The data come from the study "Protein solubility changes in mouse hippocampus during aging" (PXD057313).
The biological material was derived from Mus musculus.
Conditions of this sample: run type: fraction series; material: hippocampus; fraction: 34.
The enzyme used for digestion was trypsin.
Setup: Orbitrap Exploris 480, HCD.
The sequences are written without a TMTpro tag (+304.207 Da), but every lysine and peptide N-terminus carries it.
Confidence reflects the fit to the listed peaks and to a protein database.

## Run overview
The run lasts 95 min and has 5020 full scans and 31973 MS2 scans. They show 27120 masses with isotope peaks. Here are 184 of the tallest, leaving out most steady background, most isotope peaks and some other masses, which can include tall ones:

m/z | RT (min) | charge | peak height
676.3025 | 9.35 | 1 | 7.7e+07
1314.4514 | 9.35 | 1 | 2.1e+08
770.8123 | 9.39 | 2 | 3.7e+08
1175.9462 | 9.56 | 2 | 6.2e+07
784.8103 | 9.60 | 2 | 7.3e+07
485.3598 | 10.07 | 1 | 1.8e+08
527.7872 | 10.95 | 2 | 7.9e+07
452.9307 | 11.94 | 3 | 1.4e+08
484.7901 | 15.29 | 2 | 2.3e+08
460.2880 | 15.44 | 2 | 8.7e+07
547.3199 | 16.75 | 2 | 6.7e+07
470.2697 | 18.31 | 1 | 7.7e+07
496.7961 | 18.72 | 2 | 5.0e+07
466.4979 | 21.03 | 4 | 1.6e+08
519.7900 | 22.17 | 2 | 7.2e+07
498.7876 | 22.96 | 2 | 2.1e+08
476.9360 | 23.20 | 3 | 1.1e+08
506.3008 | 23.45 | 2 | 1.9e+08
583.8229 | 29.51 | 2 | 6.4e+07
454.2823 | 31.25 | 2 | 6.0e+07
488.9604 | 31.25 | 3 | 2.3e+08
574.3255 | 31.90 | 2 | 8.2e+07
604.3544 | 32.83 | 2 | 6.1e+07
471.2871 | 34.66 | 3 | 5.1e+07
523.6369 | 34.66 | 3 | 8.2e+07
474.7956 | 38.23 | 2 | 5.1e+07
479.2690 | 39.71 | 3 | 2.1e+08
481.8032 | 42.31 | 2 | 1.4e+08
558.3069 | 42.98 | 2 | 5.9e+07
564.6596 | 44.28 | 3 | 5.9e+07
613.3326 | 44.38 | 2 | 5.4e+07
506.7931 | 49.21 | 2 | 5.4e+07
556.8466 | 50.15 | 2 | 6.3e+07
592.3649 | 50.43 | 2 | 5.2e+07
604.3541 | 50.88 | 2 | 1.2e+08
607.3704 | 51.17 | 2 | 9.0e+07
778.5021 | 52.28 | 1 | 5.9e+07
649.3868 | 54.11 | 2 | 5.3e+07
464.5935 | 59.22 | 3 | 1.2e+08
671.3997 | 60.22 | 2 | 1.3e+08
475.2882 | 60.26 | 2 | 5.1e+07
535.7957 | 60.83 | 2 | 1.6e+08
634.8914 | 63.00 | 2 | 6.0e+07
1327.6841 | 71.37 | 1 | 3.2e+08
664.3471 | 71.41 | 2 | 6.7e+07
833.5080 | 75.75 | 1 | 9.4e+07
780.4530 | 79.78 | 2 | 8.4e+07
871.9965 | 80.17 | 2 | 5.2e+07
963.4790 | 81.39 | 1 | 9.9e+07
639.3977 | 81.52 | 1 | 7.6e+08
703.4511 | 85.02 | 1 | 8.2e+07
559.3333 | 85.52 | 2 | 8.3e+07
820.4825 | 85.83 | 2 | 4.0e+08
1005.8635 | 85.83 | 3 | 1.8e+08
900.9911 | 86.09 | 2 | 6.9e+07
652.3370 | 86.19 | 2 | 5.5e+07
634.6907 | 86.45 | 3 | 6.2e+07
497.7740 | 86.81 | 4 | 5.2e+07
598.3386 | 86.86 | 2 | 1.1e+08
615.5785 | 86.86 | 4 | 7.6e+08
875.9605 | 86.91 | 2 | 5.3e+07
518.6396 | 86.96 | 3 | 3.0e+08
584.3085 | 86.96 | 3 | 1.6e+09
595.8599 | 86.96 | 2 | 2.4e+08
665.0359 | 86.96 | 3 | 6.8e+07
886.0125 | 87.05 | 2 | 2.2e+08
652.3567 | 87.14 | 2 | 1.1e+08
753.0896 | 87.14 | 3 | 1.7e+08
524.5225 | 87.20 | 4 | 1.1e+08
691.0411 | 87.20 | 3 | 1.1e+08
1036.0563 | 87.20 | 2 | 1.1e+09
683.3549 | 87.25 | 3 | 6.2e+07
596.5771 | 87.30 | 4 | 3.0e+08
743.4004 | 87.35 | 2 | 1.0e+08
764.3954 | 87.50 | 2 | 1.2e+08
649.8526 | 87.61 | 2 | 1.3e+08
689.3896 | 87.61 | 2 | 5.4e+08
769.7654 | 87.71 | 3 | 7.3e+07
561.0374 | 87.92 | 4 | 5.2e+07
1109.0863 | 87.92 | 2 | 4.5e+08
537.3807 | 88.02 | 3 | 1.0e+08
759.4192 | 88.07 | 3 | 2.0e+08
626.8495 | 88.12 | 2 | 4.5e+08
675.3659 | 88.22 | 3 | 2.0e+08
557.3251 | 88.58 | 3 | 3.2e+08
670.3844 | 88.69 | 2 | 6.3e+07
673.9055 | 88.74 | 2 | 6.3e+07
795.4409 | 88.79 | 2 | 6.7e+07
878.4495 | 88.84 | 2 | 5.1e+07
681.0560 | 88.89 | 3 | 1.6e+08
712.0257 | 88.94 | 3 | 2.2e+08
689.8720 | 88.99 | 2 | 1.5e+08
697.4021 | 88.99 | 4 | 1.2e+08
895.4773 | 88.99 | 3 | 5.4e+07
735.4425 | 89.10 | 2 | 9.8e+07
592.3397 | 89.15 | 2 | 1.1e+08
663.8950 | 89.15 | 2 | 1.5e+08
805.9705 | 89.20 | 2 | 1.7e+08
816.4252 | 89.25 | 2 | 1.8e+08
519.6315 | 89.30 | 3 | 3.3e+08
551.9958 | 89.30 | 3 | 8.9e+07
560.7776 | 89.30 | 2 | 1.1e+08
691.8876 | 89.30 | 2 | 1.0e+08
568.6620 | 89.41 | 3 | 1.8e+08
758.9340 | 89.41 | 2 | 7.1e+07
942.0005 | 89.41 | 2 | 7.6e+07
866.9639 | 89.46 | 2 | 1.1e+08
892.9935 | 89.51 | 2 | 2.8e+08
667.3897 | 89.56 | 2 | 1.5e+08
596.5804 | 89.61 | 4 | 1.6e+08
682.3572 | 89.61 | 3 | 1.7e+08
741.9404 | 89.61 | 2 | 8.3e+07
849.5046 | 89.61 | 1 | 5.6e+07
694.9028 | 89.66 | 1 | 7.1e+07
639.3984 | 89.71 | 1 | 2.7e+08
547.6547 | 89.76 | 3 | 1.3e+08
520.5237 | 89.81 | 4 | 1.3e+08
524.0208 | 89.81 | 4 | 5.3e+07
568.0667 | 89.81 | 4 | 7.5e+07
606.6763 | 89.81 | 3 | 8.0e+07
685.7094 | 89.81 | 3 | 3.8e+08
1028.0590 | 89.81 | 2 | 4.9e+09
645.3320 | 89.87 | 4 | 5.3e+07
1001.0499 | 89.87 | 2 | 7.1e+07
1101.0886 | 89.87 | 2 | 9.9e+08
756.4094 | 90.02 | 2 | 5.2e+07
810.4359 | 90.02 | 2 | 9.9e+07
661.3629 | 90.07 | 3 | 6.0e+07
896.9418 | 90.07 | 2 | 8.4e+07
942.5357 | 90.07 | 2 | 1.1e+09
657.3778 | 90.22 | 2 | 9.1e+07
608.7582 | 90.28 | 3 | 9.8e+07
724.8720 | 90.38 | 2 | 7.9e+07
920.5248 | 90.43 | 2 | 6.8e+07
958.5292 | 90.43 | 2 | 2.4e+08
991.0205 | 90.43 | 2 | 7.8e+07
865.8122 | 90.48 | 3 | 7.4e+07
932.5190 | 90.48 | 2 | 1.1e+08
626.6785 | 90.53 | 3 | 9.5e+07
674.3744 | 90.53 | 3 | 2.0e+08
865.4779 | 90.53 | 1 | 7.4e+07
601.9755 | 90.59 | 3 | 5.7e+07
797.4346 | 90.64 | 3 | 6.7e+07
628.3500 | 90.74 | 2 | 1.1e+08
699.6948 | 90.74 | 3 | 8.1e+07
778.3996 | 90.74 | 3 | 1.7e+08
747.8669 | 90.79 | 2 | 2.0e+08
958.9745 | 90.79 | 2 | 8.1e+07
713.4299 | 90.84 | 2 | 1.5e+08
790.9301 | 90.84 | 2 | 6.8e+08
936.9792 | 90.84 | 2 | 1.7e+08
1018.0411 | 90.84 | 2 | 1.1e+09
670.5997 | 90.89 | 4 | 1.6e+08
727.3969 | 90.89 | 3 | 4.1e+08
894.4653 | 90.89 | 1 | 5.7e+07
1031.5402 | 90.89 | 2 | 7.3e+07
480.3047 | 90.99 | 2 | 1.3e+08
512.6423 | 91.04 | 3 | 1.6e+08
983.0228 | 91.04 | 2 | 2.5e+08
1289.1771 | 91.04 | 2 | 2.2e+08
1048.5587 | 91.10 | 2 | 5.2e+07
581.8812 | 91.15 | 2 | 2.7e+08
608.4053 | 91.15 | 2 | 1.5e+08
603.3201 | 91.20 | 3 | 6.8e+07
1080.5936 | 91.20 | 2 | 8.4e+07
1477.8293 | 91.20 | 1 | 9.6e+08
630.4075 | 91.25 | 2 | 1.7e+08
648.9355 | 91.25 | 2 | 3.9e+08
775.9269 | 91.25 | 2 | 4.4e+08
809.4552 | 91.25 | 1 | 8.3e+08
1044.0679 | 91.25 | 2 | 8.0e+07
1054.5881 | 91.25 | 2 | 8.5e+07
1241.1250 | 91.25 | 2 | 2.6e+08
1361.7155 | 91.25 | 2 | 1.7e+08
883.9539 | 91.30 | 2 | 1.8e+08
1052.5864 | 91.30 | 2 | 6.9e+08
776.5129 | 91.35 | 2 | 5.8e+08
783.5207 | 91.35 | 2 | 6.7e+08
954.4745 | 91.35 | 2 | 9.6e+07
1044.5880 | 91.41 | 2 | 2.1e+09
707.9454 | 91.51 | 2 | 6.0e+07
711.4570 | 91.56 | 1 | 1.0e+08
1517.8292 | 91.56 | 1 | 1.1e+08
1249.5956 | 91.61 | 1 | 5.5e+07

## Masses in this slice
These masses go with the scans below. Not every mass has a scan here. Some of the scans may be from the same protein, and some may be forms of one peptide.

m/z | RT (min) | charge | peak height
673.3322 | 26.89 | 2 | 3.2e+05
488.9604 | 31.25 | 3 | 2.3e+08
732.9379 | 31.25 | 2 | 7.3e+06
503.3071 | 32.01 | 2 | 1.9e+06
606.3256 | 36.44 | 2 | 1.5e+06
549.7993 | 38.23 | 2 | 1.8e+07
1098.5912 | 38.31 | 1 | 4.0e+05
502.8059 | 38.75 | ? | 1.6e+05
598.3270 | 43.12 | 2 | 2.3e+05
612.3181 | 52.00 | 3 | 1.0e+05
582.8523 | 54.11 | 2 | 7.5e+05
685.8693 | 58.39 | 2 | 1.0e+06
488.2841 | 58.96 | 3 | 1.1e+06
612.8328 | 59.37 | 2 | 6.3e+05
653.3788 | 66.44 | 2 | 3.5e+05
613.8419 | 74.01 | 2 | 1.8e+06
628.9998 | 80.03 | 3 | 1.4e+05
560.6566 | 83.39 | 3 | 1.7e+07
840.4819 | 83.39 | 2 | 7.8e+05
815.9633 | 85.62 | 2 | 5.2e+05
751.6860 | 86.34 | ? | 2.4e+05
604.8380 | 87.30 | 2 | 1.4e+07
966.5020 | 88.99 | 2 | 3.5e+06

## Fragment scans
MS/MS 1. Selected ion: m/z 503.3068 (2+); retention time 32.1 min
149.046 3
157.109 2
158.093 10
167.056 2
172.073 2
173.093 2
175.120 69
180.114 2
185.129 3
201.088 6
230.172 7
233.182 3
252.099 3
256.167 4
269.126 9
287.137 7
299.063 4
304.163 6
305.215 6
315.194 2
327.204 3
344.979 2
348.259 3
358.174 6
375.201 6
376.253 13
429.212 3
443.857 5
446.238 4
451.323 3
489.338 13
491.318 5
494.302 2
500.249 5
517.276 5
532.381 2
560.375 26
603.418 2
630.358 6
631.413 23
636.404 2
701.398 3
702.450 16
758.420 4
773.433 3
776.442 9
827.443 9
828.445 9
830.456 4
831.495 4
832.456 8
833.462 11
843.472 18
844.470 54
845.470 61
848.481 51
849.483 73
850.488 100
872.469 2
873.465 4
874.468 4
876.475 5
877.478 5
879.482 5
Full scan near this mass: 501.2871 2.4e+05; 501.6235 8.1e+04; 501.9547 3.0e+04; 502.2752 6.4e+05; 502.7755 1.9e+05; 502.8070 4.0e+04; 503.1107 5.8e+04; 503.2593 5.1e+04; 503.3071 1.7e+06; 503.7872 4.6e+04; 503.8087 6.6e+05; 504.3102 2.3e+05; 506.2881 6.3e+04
Annotation: 175.12 [y1+ +R], 304.16 [y2+ +E], 375.20 [y3+ +A], 446.24 [y4+ +A], 517.28 [y5+ +A], 630.36 [y6+ +L], 376.25 [b1+ +A], 489.34 [b2+ +L], 560.38 [b3+ +A], 631.41 [b4+ +A], 702.45 [b5+ +A], 831.50 [b6+ +E], 157.11 [y1-H2O+], 158.09 [y1-NH3+], 287.14 [y2-NH3+], 358.17 [y3-NH3+], 429.21 [y4-NH3+], 500.25 [y5-NH3+], 348.26 [a1+], 532.38 [a3+], 603.42 [a4+], 494.30 [p-H2O++], 256.17 [internal LAA], 327.20 [internal LAAA], 305.22 [tag ion]
Shortlist:
1) ALAAAER (confident)

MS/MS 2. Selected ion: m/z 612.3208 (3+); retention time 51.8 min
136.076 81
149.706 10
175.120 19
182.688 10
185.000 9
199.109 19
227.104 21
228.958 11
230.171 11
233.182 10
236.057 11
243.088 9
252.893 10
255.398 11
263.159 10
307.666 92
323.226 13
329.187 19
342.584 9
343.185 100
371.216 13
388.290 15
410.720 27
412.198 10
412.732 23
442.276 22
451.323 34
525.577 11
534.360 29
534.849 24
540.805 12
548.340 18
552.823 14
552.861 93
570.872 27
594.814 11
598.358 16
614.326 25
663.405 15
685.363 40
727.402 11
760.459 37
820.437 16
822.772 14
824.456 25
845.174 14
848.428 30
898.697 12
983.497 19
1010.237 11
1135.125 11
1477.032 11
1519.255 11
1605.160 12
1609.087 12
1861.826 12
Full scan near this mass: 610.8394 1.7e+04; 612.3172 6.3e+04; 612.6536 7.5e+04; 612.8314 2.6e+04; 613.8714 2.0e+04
Annotation: 451.32 [y1+ +K], 598.36 [y2+ +M(+15.99)], 727.40 [y3+ +E], 824.46 [y4+ +P], 412.73 [y4++], 442.28 [b1+ +H], 614.33 [b3+ +GD], 307.67 [b3++], 685.36 [b4+ +A], 343.19 [b4++], 848.43 [b5+ +Y], 534.36 [y2-CH4SO+], 663.41 [y3-CH4SO+], 760.46 [y4-CH4SO+], 820.44 [a5+], 199.11 [internal PE-CO], 227.10 [internal PE], 136.08 [Y immonium]
Shortlist:
1) HGDAYYPEM(+15.99)K (confident)

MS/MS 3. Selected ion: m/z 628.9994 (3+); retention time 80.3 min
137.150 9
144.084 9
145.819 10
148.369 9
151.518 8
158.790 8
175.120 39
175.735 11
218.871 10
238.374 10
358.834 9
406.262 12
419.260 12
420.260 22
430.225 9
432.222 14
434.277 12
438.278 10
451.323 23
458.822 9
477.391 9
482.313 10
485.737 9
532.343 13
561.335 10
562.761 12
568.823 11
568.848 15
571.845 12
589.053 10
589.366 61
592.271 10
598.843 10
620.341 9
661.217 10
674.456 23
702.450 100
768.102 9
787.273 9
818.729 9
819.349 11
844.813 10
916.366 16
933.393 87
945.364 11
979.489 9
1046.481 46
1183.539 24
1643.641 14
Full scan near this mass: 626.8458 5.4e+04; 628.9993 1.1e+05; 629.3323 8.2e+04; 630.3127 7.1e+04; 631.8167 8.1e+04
Annotation: 175.12 [y1+ +R], 432.22 [y3+ +QE], 819.35 [y6+ +EEE], 933.39 [y7+ +N], 1046.48 [y8+ +I], 1183.54 [y9+ +H], 592.27 [y9++], 419.26 [b1+ +N], 532.34 [b2+ +L], 589.37 [b3+ +G], 702.45 [b4+ +L], 420.26 [b5++ +H], 916.37 [y7-NH3+], 674.46 [a4+]
Shortlist:
1) NLGLHINEEEQER (confident)

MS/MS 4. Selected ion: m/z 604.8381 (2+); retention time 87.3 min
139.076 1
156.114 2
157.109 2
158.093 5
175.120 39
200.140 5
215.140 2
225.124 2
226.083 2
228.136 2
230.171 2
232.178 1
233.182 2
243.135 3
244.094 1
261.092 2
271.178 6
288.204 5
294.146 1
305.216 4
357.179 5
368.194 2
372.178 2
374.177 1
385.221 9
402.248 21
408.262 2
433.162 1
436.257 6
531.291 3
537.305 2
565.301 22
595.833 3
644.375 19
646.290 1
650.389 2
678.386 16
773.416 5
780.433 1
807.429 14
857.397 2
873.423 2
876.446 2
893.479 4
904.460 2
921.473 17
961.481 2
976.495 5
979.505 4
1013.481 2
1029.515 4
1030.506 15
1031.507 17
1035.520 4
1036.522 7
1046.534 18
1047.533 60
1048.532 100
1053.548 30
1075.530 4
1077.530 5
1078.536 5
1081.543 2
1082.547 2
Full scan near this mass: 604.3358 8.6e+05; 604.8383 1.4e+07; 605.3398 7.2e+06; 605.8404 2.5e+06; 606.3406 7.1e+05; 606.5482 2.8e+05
Annotation: 175.12 [y1+ +R], 288.20 [y2+ +I], 402.25 [y3+ +N], 531.29 [y4+ +E], 644.38 [y5+ +L], 773.42 [y6+ +E], 436.26 [b1+ +M], 565.30 [b2+ +E], 678.39 [b3+ +L], 807.43 [b4+ +E], 921.47 [b5+ +N], 157.11 [y1-H2O+], 158.09 [y1-NH3+], 271.18 [y2-NH3+], 385.22 [y3-NH3+], 408.26 [a1+], 537.31 [a2+], 650.39 [a3+], 893.48 [a5+], 595.83 [p-H2O++], 357.18 [internal LEN], 372.18 [internal ELE], 305.22 [tag ion]
Shortlist:
1) MELENIR (confident)

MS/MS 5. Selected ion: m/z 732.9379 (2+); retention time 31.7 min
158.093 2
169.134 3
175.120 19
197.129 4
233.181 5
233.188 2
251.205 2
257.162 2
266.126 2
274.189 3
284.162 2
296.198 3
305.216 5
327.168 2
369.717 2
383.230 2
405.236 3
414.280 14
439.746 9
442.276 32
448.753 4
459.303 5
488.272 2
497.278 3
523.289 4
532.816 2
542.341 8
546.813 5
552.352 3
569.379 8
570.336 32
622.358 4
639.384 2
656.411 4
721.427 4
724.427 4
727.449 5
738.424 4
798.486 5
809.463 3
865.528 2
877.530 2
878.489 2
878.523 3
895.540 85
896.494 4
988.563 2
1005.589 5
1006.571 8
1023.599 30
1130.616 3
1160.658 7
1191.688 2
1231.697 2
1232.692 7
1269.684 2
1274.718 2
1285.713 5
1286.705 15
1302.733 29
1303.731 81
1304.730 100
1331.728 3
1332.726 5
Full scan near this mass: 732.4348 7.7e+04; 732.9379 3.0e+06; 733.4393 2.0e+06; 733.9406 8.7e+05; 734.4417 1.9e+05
Annotation: 175.12 [y1+ +R], 274.19 [y2+ +V], 569.38 [y5+ +PVV], 656.41 [y6+ +S], 727.45 [y7+ +A], 798.49 [y8+ +A], 895.54 [y9+ +P], 1023.60 [y10+ +Q], 442.28 [b1+ +H], 570.34 [b2+ +Q], 738.42 [b4+ +PA], 809.46 [b5+ +A], 405.24 [b5++], 896.49 [b6+ +S], 448.75 [b6++], 497.28 [b7++ +P], 546.81 [b8++ +V], 1191.69 [b9+ +V], 158.09 [y1-NH3+], 257.16 [y2-NH3+], 552.35 [y5-NH3+], 877.53 [y9-H2O+], 1005.59 [y10-H2O+], 1006.57 [y10-NH3+], 878.49 [b6-H2O+], 439.75 [b6-H2O++], 488.27 [b7-H2O++], 414.28 [a1+], 542.34 [a2+], 724.43 [p-NH3++], 169.13 [internal PV-CO], 197.13 [internal PV], 284.16 [internal SPV], 296.20 [internal PVV], 327.17 [internal PAAS], 383.23 [internal SPVV], 523.29 [internal PAASPV], 305.22 [tag ion]
Shortlist:
1) HQPAASPVVVR (confident)

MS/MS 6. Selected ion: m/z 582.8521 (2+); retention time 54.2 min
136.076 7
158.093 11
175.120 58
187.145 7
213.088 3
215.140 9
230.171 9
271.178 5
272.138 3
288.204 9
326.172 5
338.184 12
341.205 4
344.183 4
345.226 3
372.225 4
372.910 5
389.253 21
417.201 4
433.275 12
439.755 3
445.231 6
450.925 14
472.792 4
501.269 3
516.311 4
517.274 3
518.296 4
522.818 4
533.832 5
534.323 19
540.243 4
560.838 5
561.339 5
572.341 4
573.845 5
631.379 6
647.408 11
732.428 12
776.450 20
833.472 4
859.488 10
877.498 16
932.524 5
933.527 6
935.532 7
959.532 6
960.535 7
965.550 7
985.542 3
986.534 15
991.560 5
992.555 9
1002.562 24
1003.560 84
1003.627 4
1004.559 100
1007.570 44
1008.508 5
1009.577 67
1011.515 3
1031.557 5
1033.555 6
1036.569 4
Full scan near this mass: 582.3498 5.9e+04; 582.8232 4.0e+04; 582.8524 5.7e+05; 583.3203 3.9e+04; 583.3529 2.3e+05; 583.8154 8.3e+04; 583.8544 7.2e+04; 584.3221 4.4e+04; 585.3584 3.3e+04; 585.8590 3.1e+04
Annotation: 175.12 [y1+ +R], 288.20 [y2+ +I], 389.25 [y3+ +T], 518.30 [y4+ +E], 631.38 [y5+ +L], 732.43 [y6+ +T], 433.28 [b1+ +Q], 534.32 [b2+ +T], 647.41 [b3+ +L], 776.45 [b4+ +E], 877.50 [b5+ +T], 158.09 [y1-NH3+], 271.18 [y2-NH3+], 372.23 [y3-NH3+], 501.27 [y4-NH3+], 516.31 [b2-H2O+], 859.49 [b5-H2O+], 573.85 [p-H2O++], 326.17 [internal TLE-H2O], 344.18 [internal TLE], 445.23 [internal TLET]
Shortlist:
1) QTLETIR (confident)

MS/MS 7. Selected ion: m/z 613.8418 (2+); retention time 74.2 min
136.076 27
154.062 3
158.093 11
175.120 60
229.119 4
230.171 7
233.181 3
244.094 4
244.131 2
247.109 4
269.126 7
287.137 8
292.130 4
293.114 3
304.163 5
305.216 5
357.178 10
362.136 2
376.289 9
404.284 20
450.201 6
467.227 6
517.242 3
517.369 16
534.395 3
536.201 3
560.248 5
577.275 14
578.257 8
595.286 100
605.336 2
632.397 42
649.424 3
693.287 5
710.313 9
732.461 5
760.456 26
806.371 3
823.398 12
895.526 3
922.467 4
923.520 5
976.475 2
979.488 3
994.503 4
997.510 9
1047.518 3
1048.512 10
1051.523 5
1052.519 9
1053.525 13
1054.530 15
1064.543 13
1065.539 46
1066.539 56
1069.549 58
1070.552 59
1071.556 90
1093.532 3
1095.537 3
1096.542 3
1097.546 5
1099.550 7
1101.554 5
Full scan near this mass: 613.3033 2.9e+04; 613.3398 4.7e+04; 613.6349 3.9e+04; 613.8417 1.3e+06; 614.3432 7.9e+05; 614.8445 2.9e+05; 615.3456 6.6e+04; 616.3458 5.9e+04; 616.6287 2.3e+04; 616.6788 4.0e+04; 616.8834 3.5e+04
Annotation: 175.12 [y1+ +R], 304.16 [y2+ +E], 467.23 [y3+ +Y], 595.29 [y4+ +Q], 710.31 [y5+ +D], 823.40 [y6+ +L], 404.28 [b1+ +V], 517.37 [b2+ +L], 632.40 [b3+ +D], 760.46 [b4+ +Q], 923.52 [b5+ +Y], 158.09 [y1-NH3+], 287.14 [y2-NH3+], 450.20 [y3-NH3+], 577.28 [y4-H2O+], 578.26 [y4-NH3+], 693.29 [y5-NH3+], 806.37 [y6-NH3+], 376.29 [a1+], 732.46 [a4+], 895.53 [a5+], 229.12 [internal LD], 244.09 [internal DQ], 292.13 [internal QY], 293.11 [internal YE], 357.18 [internal LDQ], 536.20 [internal DQYE], 136.08 [Y immonium], 305.22 [tag ion]
Shortlist:
1) VLDQYER (confident)

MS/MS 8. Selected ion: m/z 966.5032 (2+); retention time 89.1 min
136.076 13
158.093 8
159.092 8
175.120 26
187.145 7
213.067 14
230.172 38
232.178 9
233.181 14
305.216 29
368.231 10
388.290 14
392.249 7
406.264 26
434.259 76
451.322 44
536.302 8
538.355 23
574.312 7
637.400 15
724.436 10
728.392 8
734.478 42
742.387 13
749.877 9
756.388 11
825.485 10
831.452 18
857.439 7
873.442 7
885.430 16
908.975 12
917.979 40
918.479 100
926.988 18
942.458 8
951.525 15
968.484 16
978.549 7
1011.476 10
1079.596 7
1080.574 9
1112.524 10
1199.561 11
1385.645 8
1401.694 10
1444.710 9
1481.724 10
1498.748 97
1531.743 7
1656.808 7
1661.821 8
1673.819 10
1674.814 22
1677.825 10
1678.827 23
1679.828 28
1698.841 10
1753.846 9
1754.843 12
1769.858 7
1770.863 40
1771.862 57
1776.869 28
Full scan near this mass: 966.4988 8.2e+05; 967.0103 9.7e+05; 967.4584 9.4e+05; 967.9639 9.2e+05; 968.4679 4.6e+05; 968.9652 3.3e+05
Annotation: 175.12 [y1+ +R], 574.31 [y5+], 831.45 [y8+ +TGV], 1401.69 [y16+], 1498.75 [y17+ +P], 749.88 [y17++], 434.26 [b1+ +E], 873.44 [b8+], 158.09 [y1-NH3+], 1481.72 [y17-NH3+], 406.26 [a1+], 159.09 [W immonium], 305.22 [tag ion]
Shortlist:
1) EPGGGGGGVETGVGWGVR (fairly confident)

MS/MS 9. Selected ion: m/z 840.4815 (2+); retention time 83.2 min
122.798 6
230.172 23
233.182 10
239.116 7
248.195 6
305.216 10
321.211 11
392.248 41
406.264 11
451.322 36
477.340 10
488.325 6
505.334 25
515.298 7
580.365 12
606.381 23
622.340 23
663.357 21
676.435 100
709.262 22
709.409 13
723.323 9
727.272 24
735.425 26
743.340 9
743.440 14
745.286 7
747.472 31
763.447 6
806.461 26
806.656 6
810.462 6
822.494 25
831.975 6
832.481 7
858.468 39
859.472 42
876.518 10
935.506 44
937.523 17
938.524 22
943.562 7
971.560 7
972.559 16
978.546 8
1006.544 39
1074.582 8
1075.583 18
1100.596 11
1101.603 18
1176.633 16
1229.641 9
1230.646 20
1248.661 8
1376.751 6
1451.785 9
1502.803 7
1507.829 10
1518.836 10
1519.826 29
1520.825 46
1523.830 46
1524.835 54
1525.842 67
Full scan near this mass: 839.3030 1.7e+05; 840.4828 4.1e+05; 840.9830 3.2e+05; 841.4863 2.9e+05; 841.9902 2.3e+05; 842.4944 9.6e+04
Annotation: 451.32 [y1+ +K], 580.37 [y2+ +E], 709.41 [y3+ +E], 822.49 [y4+ +I], 937.52 [y5+ +D], 1074.58 [y6+ +H], 392.25 [b1+ +S], 505.33 [b2+ +I], 606.38 [b3+ +T], 743.44 [b4+ +H], 858.47 [b5+ +D], 971.56 [b6+ +I], 1100.60 [b7+ +E], 1229.64 [b8+ +E], 477.34 [a2+], 943.56 [a6+], 831.98 [p-NH3++], 305.22 [tag ion], 832.48 [p-NH3++ isotope], 859.47 [b5+ isotope]
Shortlist:
1) SITHDIEEK (confident)

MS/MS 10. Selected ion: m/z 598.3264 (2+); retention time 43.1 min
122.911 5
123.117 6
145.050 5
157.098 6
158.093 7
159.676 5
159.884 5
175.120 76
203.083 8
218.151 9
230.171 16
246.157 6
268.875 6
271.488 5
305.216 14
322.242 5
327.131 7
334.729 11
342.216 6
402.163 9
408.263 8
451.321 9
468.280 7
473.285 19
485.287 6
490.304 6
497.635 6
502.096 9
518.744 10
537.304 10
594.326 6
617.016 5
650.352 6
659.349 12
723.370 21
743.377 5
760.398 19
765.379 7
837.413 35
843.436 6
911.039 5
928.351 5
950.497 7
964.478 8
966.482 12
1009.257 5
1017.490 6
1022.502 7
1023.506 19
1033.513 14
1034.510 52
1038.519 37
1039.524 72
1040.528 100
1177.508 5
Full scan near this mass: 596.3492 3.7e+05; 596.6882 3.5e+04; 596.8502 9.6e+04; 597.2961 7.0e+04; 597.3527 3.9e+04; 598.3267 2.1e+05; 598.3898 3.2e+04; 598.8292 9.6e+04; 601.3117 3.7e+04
Annotation: 175.12 [y1+ +R], 246.16 [y2+ +A], 473.29 [y4+ +NI], 659.35 [y6+ +GE], 760.40 [y7+ +T], 537.30 [b2+ +MT], 594.33 [b3+ +G], 723.37 [b4+ +E], 837.41 [b5+ +N], 950.50 [b6+ +I], 158.09 [y1-NH3+], 342.22 [y3-NH3+], 743.38 [y7-NH3+], 408.26 [a1+], 402.16 [internal TGEN], 305.22 [tag ion]
Shortlist:
1) MTGENIAR (confident)

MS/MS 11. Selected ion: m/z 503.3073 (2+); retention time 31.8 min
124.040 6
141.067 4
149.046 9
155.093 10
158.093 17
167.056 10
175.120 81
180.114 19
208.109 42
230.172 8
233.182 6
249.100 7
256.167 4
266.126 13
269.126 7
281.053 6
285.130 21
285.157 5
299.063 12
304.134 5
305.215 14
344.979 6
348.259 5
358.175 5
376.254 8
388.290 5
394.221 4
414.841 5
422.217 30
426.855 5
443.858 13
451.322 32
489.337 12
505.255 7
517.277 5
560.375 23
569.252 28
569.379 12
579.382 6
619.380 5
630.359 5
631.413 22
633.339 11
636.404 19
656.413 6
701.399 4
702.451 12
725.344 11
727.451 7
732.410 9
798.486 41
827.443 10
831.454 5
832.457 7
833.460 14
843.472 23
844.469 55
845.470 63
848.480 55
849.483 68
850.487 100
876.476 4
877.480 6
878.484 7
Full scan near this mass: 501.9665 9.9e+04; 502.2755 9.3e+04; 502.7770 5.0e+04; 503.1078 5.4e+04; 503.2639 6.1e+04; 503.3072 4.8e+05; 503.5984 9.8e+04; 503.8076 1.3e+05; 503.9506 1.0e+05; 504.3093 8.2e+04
The same precursor as scan 1 and at about the same time. Shared peaks include that scan's b1+, b2+, b3+, b4+, b5+, y1+, y5+ and y6+.
Annotation: 175.12 [y1+ +R], 517.28 [y5+], 630.36 [y6+ +L], 376.25 [b1+ +A], 489.34 [b2+ +L], 560.38 [b3+ +A], 631.41 [b4+ +A], 702.45 [b5+ +A], 158.09 [y1-NH3+], 358.18 [y3-NH3+], 348.26 [a1+], 305.22 [tag ion]
Shortlist:
1) ALAAAER (confident)

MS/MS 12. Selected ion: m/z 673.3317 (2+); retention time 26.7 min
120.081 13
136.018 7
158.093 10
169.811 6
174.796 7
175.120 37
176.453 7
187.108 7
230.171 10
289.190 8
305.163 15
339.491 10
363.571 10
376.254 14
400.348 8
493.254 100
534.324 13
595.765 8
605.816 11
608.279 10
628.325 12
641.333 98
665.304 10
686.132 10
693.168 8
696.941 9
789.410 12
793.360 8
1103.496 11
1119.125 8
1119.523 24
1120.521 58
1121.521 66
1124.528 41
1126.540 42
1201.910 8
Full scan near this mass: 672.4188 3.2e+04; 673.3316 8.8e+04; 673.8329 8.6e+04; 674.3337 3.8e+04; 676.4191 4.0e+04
Annotation: 175.12 [y1+ +R], 493.25 [y4+ +GNF], 608.28 [y5+ +D], 665.30 [y6+ +G], 376.25 [b1+ +A], 534.32 [b3+ +SA], 158.09 [y1-NH3+], 305.16 [y2-NH3+], 789.41 [b6-CH4SO+], 641.33 [p-CH4SO++], 120.08 [F immonium]
Shortlist:
1) ASAM(+15.99)GDGNFR (confident)

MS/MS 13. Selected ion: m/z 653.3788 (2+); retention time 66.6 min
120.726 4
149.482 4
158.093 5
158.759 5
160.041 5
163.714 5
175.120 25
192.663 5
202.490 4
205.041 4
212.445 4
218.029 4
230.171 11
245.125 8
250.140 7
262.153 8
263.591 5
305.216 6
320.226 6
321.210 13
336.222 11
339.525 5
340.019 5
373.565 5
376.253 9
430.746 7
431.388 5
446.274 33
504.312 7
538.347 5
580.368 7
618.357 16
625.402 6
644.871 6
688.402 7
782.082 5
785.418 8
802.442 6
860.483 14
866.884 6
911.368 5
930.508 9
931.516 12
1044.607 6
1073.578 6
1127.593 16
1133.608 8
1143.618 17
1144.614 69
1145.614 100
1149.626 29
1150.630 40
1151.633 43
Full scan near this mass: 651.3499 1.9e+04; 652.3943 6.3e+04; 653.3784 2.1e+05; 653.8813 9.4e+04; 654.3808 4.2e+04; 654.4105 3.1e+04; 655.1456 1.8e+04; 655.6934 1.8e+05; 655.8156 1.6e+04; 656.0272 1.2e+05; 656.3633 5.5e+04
Annotation: 175.12 [y1+ +R], 262.15 [y2+ +S], 446.27 [y4+ +AI], 688.40 [y6+ +LE], 802.44 [y7+ +N], 930.51 [y8+ +Q], 376.25 [b1+ +A], 504.31 [b2+ +Q], 618.36 [b3+ +N], 860.48 [b5+ +LE], 931.52 [b6+ +A], 1044.61 [b7+ +I], 158.09 [y1-NH3+], 245.13 [y2-NH3+], 785.42 [y7-NH3+], 644.87 [p-NH3++], 305.22 [tag ion]
Shortlist:
1) AQNLEAISR (confident)

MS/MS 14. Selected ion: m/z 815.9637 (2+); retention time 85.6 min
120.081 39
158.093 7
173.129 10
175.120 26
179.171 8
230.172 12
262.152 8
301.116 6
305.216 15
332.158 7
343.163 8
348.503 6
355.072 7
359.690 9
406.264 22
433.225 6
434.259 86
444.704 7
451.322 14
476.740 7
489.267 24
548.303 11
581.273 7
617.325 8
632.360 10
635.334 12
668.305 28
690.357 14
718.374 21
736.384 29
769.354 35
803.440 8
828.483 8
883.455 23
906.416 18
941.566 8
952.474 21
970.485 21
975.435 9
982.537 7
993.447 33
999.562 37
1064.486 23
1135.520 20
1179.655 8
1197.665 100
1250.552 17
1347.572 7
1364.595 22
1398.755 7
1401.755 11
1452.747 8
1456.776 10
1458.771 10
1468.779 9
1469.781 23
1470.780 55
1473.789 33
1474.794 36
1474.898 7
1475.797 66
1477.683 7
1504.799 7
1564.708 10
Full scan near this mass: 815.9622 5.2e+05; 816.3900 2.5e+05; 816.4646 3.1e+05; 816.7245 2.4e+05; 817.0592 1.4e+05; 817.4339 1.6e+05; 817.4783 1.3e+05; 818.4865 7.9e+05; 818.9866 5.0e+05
Annotation: 175.12 [y1+ +R], 690.36 [y8+], 803.44 [y9+ +L], 999.56 [y11+ +PV], 1197.67 [y13+ +PT], 434.26 [b1+ +E], 632.36 [b3+ +PT], 828.48 [b5+ +PV], 941.57 [b6+ +L], 158.09 [y1-NH3+], 982.54 [y11-NH3+], 1179.66 [y13-H2O+], 406.26 [a1+], 305.22 [tag ion]
Shortlist:
1) EPTPVLGSGASVGR (fairly confident)
Another precursor seems to contribute: ENSTFSINDAASHTSTMSSR (3+, m/z 816.39): 262.15 [y2+], 548.30 [b2+], 581.27 [y5+], 635.33 [b3+], 668.31 [y6+], 736.38 [b4+], 769.35 [y7+], 883.46 [b5+], 906.42 [y8+], 970.49 [b6+], 993.45 [y9+], 1064.49 [y10+], 1135.52 [y11+], 1250.55 [y12+], 1364.60 [y13+], 1477.68 [y14+], 1564.71 [y15+]

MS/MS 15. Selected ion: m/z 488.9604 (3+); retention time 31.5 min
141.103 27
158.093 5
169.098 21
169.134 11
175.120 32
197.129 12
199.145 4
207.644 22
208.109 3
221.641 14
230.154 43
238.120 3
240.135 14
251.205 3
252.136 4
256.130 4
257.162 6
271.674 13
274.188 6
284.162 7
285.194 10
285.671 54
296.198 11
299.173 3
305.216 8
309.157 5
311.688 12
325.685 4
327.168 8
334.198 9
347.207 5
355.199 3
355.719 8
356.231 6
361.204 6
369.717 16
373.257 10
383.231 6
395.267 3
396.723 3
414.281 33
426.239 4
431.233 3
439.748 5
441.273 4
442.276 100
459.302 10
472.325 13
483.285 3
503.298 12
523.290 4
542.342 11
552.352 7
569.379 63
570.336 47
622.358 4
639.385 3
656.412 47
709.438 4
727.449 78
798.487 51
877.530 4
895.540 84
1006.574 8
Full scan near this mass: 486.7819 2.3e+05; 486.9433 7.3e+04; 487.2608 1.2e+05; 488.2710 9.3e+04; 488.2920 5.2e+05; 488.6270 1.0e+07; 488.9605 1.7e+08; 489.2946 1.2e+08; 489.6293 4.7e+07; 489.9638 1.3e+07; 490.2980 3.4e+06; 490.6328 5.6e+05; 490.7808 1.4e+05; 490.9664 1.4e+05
Same neutral mass as scan 5, at another charge and at about the same time. Shared peaks include that scan's b2+, y1+, y2+, y5+, y6+, y7+, y8+ and y9+.
Annotation: 175.12 [y1+ +R], 274.19 [y2+ +V], 373.26 [y3+ +V], 472.33 [y4+ +V], 569.38 [y5+ +P], 285.19 [y5++], 656.41 [y6+ +S], 727.45 [y7+ +A], 798.49 [y8+ +A], 895.54 [y9+ +P], 442.28 [b1+ +H], 221.64 [b1++], 570.34 [b2+ +Q], 285.67 [b2++], 334.20 [b3++ +P], 369.72 [b4++ +A], 158.09 [y1-NH3+], 257.16 [y2-NH3+], 356.23 [y3-NH3+], 552.35 [y5-NH3+], 709.44 [y7-H2O+], 355.72 [y7-NH3++], 877.53 [y9-H2O+], 1006.57 [y10-NH3+], 503.30 [y10-H2O++], 325.69 [b3-NH3++], 361.20 [b4-NH3++], 396.72 [b5-NH3++], 439.75 [b6-H2O++], 414.28 [a1+], 542.34 [a2+], 483.29 [p-NH3+++], 141.10 [internal PA-CO], 169.10 [internal PA], 169.13 [internal PV-CO], 197.13 [internal PV], 199.15 [internal VV], 238.12 [internal ASP-H2O], 240.14 [internal PAA], 256.13 [internal ASP], 284.16 [internal SPV], 296.20 [internal PVV], 327.17 [internal PAAS], 355.20 [internal ASPV], 383.23 [internal SPVV], 395.27 [internal PVVV], 523.29 [internal PAASPV], 305.22 [tag ion]
Shortlist:
1) HQPAASPVVVR (confident)

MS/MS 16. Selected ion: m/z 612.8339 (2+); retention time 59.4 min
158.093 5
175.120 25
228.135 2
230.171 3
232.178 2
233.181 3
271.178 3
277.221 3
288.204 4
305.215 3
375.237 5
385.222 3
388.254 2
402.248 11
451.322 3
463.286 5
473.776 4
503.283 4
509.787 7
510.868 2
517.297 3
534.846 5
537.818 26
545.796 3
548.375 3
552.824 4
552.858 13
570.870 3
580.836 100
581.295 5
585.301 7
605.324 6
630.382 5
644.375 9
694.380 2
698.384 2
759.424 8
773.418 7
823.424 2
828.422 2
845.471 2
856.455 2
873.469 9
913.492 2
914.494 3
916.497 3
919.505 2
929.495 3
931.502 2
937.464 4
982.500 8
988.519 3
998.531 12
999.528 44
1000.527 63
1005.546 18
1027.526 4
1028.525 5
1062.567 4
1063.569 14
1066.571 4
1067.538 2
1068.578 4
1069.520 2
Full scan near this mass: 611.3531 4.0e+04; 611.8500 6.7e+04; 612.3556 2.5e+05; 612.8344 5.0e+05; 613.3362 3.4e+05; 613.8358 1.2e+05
Against scan 4, the neutral mass is about 15.99 Da heavier. The peaks in common include that scan's y1+, y2+, y3+, y5+ and y6+. Shifted by that mass: scan 4's b2+ to 581.30, b3+ to 694.38, b4+ to 823.42, b5+ to 937.46.
Annotation: 175.12 [y1+ +R], 288.20 [y2+ +I], 402.25 [y3+ +N], 644.38 [y5+ +LE], 773.42 [y6+ +E], 581.30 [b2+ +M(+15.99)E], 694.38 [b3+ +L], 823.42 [b4+ +E], 937.46 [b5+ +N], 158.09 [y1-NH3+], 271.18 [y2-NH3+], 385.22 [y3-NH3+], 517.30 [b2-CH4SO+], 630.38 [b3-CH4SO+], 759.42 [b4-CH4SO+], 873.47 [b5-CH4SO+], 580.84 [p-CH4SO++], 305.22 [tag ion]
Shortlist:
1) M(+15.99)ELENIR (fairly confident)

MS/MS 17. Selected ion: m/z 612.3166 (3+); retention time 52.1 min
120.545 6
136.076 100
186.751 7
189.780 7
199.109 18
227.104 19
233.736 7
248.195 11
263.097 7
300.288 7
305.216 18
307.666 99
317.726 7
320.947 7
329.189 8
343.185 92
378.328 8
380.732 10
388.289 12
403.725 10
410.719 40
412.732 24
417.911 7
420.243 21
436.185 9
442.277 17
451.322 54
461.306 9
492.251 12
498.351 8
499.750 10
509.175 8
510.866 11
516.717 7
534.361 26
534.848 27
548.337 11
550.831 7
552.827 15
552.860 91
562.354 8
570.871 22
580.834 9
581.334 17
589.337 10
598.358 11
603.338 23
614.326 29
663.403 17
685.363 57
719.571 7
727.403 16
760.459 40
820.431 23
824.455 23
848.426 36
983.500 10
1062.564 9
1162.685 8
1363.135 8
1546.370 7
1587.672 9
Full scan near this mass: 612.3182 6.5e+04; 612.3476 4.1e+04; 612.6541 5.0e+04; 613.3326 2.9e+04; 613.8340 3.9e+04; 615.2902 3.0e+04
Same precursor as scan 2 and at about the same time. Recurring here: that scan's b4+, b4++, b5+, y1+, y2+, y3+, y4+ and y4++.
Annotation: 451.32 [y1+ +K], 598.36 [y2+ +M(+15.99)], 727.40 [y3+ +E], 824.46 [y4+ +P], 412.73 [y4++], 442.28 [b1+ +H], 614.33 [b3+ +GD], 307.67 [b3++], 685.36 [b4+ +A], 343.19 [b4++], 848.43 [b5+ +Y], 534.36 [y2-CH4SO+], 581.33 [y2-NH3+], 663.40 [y3-CH4SO+], 760.46 [y4-CH4SO+], 380.73 [y4-CH4SO++], 403.73 [y4-H2O++], 820.43 [a5+], 199.11 [internal PE-CO], 227.10 [internal PE], 136.08 [Y immonium], 305.22 [tag ion]
Shortlist:
1) HGDAYYPEM(+15.99)K (confident)

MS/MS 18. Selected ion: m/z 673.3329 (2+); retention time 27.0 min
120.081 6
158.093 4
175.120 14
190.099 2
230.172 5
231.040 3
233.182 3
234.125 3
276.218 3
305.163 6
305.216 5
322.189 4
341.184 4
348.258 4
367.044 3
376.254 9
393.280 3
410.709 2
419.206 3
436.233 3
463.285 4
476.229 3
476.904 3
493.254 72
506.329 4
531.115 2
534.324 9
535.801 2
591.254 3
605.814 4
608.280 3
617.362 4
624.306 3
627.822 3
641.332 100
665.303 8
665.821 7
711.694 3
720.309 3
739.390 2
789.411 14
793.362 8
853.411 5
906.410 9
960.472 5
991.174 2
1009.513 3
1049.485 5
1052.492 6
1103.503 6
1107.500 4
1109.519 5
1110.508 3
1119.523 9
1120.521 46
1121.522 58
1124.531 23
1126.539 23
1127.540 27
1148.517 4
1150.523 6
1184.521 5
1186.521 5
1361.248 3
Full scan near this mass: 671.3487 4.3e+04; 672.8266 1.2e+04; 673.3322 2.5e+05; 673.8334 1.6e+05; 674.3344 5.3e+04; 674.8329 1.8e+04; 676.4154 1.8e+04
The same precursor as scan 12 and at about the same time. The peaks in common include that scan's b1+, b3+, y1+, y4+, y5+ and y6+.
Annotation: 175.12 [y1+ +R], 322.19 [y2+ +F], 436.23 [y3+ +N], 493.25 [y4+ +G], 608.28 [y5+ +D], 665.30 [y6+ +G], 376.25 [b1+ +A], 463.29 [b2+ +S], 534.32 [b3+ +A], 853.41 [b6+ +M(+15.99)GD], 158.09 [y1-NH3+], 305.16 [y2-NH3+], 419.21 [y3-NH3+], 476.23 [y4-NH3+], 591.25 [y5-NH3+], 906.41 [y9-CH4SO+], 617.36 [b4-CH4SO+], 789.41 [b6-CH4SO+], 960.47 [b8-CH4SO+], 348.26 [a1+], 506.33 [a3+], 641.33 [p-CH4SO++], 120.08 [F immonium], 305.22 [tag ion]
Shortlist:
1) ASAM(+15.99)GDGNFR (confident)

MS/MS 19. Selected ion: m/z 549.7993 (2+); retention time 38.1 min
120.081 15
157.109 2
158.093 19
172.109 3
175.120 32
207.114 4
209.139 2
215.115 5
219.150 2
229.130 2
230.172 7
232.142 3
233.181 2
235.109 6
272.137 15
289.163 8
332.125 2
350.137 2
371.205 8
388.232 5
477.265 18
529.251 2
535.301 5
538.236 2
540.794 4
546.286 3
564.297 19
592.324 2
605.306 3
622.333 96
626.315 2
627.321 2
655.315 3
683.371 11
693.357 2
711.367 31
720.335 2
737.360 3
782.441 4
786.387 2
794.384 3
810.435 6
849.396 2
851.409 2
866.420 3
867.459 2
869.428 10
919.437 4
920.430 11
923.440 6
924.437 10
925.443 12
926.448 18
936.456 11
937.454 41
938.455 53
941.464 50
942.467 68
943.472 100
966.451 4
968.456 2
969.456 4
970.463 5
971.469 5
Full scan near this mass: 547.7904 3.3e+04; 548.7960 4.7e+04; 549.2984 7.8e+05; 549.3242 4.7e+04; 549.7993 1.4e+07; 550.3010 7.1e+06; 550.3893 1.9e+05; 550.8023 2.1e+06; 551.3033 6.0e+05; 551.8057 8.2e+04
Annotation: 175.12 [y1+ +R], 232.14 [y2+ +G], 289.16 [y3+ +G], 388.23 [y4+ +V], 535.30 [y5+ +F], 622.33 [y6+ +S], 737.36 [y7+ +D], 477.27 [b2+ +GD], 564.30 [b3+ +S], 711.37 [b4+ +F], 810.44 [b5+ +V], 867.46 [b6+ +G], 157.11 [y1-H2O+], 158.09 [y1-NH3+], 215.12 [y2-NH3+], 272.14 [y3-NH3+], 371.21 [y4-NH3+], 605.31 [y6-NH3+], 720.34 [y7-NH3+], 546.29 [b3-H2O+], 693.36 [b4-H2O+], 683.37 [a4+], 782.44 [a5+], 540.79 [p-H2O++], 332.13 [internal DSF-H2O], 350.14 [internal DSF], 120.08 [F immonium]
Shortlist:
1) GDSFVGGR (confident)

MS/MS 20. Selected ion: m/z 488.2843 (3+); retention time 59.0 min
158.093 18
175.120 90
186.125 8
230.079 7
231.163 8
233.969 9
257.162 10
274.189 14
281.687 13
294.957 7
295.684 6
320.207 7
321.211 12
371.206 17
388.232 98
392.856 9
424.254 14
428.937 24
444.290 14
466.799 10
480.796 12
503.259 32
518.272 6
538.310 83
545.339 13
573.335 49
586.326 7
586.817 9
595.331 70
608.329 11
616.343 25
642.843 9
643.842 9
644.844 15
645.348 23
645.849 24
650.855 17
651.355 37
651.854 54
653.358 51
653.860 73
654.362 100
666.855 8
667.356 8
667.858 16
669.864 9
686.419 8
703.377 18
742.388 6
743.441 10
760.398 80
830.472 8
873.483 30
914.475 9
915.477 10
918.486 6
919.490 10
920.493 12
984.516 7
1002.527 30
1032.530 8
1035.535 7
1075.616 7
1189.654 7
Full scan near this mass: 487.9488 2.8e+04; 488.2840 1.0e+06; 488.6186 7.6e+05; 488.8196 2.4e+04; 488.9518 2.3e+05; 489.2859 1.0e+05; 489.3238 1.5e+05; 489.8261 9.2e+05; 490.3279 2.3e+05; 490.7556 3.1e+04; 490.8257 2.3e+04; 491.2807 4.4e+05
Annotation: 175.12 [y1+ +R], 274.19 [y2+ +V], 388.23 [y3+ +N], 503.26 [y4+ +D], 616.34 [y5+ +L], 703.38 [y6+ +S], 760.40 [y7+ +G], 873.48 [y8+ +L], 1002.53 [y9+ +E], 231.16 [b1++ +R], 295.68 [b2++ +E], 424.25 [b5++ +LGS], 480.80 [b6++ +L], 1075.62 [b7+ +D], 538.31 [b7++], 1189.65 [b8+ +N], 595.33 [b8++], 158.09 [y1-NH3+], 257.16 [y2-NH3+], 371.21 [y3-NH3+], 742.39 [y7-H2O+], 984.52 [y9-H2O+], 573.34 [b2-NH3+], 686.42 [b3-NH3+], 743.44 [b4-NH3+], 830.47 [b5-NH3+], 586.33 [b8-H2O++], 586.82 [b8-NH3++], 230.08 [internal DN]
Shortlist:
1) RELGSLDNVR (confident)

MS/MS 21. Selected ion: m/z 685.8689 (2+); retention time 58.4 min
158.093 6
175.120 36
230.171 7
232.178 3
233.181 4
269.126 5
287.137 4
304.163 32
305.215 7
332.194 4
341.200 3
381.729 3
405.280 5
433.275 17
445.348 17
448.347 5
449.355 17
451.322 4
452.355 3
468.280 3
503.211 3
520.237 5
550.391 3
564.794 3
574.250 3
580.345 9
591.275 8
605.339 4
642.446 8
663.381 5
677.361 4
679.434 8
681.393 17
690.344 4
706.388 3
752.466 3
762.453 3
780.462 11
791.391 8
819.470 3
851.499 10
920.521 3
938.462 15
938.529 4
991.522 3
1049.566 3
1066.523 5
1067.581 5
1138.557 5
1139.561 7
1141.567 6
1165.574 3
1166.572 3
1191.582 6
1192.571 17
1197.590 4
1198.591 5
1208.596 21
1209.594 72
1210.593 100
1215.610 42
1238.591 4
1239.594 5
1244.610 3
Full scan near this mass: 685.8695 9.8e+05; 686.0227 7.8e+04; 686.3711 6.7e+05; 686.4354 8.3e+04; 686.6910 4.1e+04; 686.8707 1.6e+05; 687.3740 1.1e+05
Annotation: 175.12 [y1+ +R], 304.16 [y2+ +E], 520.24 [y4+ +SE], 591.28 [y5+ +A], 690.34 [y6+ +V], 791.39 [y7+ +T], 938.46 [y8+ +F], 433.28 [b1+ +Q], 580.35 [b2+ +F], 681.39 [b3+ +T], 780.46 [b4+ +V], 851.50 [b5+ +A], 938.53 [b6+ +S], 1067.58 [b7+ +E], 158.09 [y1-NH3+], 287.14 [y2-NH3+], 503.21 [y4-NH3+], 574.25 [y5-NH3+], 663.38 [b3-H2O+], 762.45 [b4-H2O+], 920.52 [b6-H2O+], 1049.57 [b7-H2O+], 405.28 [a1+], 752.47 [a4+], 677.36 [p-NH3++], 305.22 [tag ion]
Shortlist:
1) QFTVASEER (confident)

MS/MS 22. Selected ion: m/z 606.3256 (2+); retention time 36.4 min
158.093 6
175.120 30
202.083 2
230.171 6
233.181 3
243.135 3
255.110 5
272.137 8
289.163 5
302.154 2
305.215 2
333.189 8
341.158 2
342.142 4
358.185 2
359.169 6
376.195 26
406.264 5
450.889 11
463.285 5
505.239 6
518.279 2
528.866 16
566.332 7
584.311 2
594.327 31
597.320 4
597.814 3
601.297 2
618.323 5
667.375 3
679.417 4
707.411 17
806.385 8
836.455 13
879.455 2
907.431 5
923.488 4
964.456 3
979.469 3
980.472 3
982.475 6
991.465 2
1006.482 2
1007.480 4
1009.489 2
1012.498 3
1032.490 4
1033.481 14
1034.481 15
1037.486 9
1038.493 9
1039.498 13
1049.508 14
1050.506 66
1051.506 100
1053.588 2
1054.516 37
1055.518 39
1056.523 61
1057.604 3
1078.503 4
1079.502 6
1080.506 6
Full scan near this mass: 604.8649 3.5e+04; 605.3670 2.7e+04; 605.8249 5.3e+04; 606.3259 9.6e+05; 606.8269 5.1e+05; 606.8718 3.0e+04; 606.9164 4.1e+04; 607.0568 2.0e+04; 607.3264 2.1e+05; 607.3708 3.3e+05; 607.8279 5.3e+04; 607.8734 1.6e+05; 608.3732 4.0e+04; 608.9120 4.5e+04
Annotation: 175.12 [y1+ +R], 289.16 [y2+ +N], 376.20 [y3+ +S], 505.24 [y4+ +E], 618.32 [y5+ +I], 806.39 [y7+ +GM], 406.26 [b1+ +T], 463.29 [b2+ +G], 594.33 [b3+ +M], 707.41 [b4+ +I], 836.46 [b5+ +E], 923.49 [b6+ +S], 158.09 [y1-NH3+], 272.14 [y2-NH3+], 358.19 [y3-H2O+], 359.17 [y3-NH3+], 601.30 [y5-NH3+], 566.33 [a3+], 679.42 [a4+], 597.32 [p-H2O++], 597.81 [p-NH3++], 302.15 [internal GMI], 305.22 [tag ion]
Shortlist:
1) TGMIESNR (confident)

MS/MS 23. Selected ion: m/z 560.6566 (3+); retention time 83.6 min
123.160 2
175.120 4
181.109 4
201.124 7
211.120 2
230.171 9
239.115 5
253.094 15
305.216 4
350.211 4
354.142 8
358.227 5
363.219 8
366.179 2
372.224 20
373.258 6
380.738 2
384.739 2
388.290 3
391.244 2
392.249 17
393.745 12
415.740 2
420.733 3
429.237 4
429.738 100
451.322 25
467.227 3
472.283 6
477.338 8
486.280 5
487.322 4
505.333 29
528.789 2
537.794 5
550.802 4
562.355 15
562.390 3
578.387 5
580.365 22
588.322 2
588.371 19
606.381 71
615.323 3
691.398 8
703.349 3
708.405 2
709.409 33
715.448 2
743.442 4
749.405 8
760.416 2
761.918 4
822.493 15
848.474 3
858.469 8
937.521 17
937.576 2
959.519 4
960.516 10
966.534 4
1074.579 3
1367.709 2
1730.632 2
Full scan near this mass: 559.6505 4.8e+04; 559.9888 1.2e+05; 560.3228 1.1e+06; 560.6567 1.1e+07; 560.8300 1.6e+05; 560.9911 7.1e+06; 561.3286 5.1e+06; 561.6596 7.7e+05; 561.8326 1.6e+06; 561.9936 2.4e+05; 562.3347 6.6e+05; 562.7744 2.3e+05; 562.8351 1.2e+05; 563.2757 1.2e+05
Same neutral mass as scan 9, at another charge and at about the same time. Shared peaks include scan 9's b4+, b5+, y1+, y2+, y3+, y4+, y5+ and y6+.
Annotation: 451.32 [y1+ +K], 580.37 [y2+ +E], 709.41 [y3+ +E], 822.49 [y4+ +I], 937.52 [y5+ +D], 1074.58 [y6+ +H], 537.79 [y6++], 588.32 [y7++ +T], 392.25 [b1+ +S], 505.33 [b2+ +I], 606.38 [b3+ +T], 743.44 [b4+ +H], 372.22 [b4++], 858.47 [b5+ +D], 429.74 [b5++], 486.28 [b6++ +I], 550.80 [b7++ +E], 615.32 [b8++ +E], 562.36 [y2-H2O+], 691.40 [y3-H2O+], 528.79 [y6-H2O++], 487.32 [b2-H2O+], 588.37 [b3-H2O+], 363.22 [b4-H2O++], 420.73 [b5-H2O++], 477.34 [a2+], 578.39 [a3+], 715.45 [a4+], 211.12 [internal TH-CO], 239.12 [internal TH], 253.09 [internal HD], 354.14 [internal THD], 366.18 [internal HDI], 467.23 [internal ITHD], 305.22 [tag ion]
Shortlist:
1) SITHDIEEK (confident)

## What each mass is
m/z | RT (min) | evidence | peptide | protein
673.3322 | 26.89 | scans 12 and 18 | ASAM(+15.99)GDGNFR | C2cd5
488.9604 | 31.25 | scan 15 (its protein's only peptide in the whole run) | HQPAASPVVVR | Mobp (rests on one peptide)
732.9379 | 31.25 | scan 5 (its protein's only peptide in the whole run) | HQPAASPVVVR | Mobp (rests on one peptide)
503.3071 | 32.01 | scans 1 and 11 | ALAAAER | Atg7
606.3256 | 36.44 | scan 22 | TGMIESNR | Dlg3
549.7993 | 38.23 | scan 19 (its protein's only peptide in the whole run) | GDSFVGGR | Aldh5a1 (rests on one peptide)
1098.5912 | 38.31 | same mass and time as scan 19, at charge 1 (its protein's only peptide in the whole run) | GDSFVGGR | Aldh5a1 (rests on one peptide)
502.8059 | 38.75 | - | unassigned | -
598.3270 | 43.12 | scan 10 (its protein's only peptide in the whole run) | MTGENIAR | Nipal3 (rests on one peptide)
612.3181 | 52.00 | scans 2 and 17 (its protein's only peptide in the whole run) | HGDAYYPEM(+15.99)K | Pak5 (rests on one peptide)
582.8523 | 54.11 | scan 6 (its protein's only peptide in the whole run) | QTLETIR | Tenm4 (rests on one peptide)
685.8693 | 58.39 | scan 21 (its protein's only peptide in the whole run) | QFTVASEER | Sestd1 (rests on one peptide)
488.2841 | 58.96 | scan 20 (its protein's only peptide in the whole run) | RELGSLDNVR | Blvra (rests on one peptide)
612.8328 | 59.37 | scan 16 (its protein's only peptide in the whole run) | M(+15.99)ELENIR | Cyth2 (rests on one peptide)
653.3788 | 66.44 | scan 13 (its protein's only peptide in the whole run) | AQNLEAISR | Ccnyl1 (rests on one peptide)
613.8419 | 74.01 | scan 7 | VLDQYER | Atg7
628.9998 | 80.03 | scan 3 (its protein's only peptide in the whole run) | NLGLHINEEEQER | Cfap90 (rests on one peptide)
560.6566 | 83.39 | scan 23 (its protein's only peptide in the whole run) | SITHDIEEK | Septin9 (rests on one peptide)
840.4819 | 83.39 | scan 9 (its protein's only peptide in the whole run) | SITHDIEEK | Septin9 (rests on one peptide)
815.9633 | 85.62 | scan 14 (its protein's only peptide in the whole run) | EPTPVLGSGASVGR | Tmpo (rests on one peptide)
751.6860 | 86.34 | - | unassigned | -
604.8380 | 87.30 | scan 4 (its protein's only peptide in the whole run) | MELENIR | Cyth2 (rests on one peptide)
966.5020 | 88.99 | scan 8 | EPGGGGGGVETGVGWGVR | Dlg3

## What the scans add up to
- Scans 1, 7 and 11: 2 peptides of Ubiquitin-like modifier-activating enzyme ATG7 (Atg7, Q9D906). These scans cover residues 410-416 and 648-654 of its 698 residues.
- Scans 8 and 22: 2 peptides of MKIAA1232 protein (Dlg3, Q80TH1). These scans cover residues 92-109 and 717-724 of its 950 residues.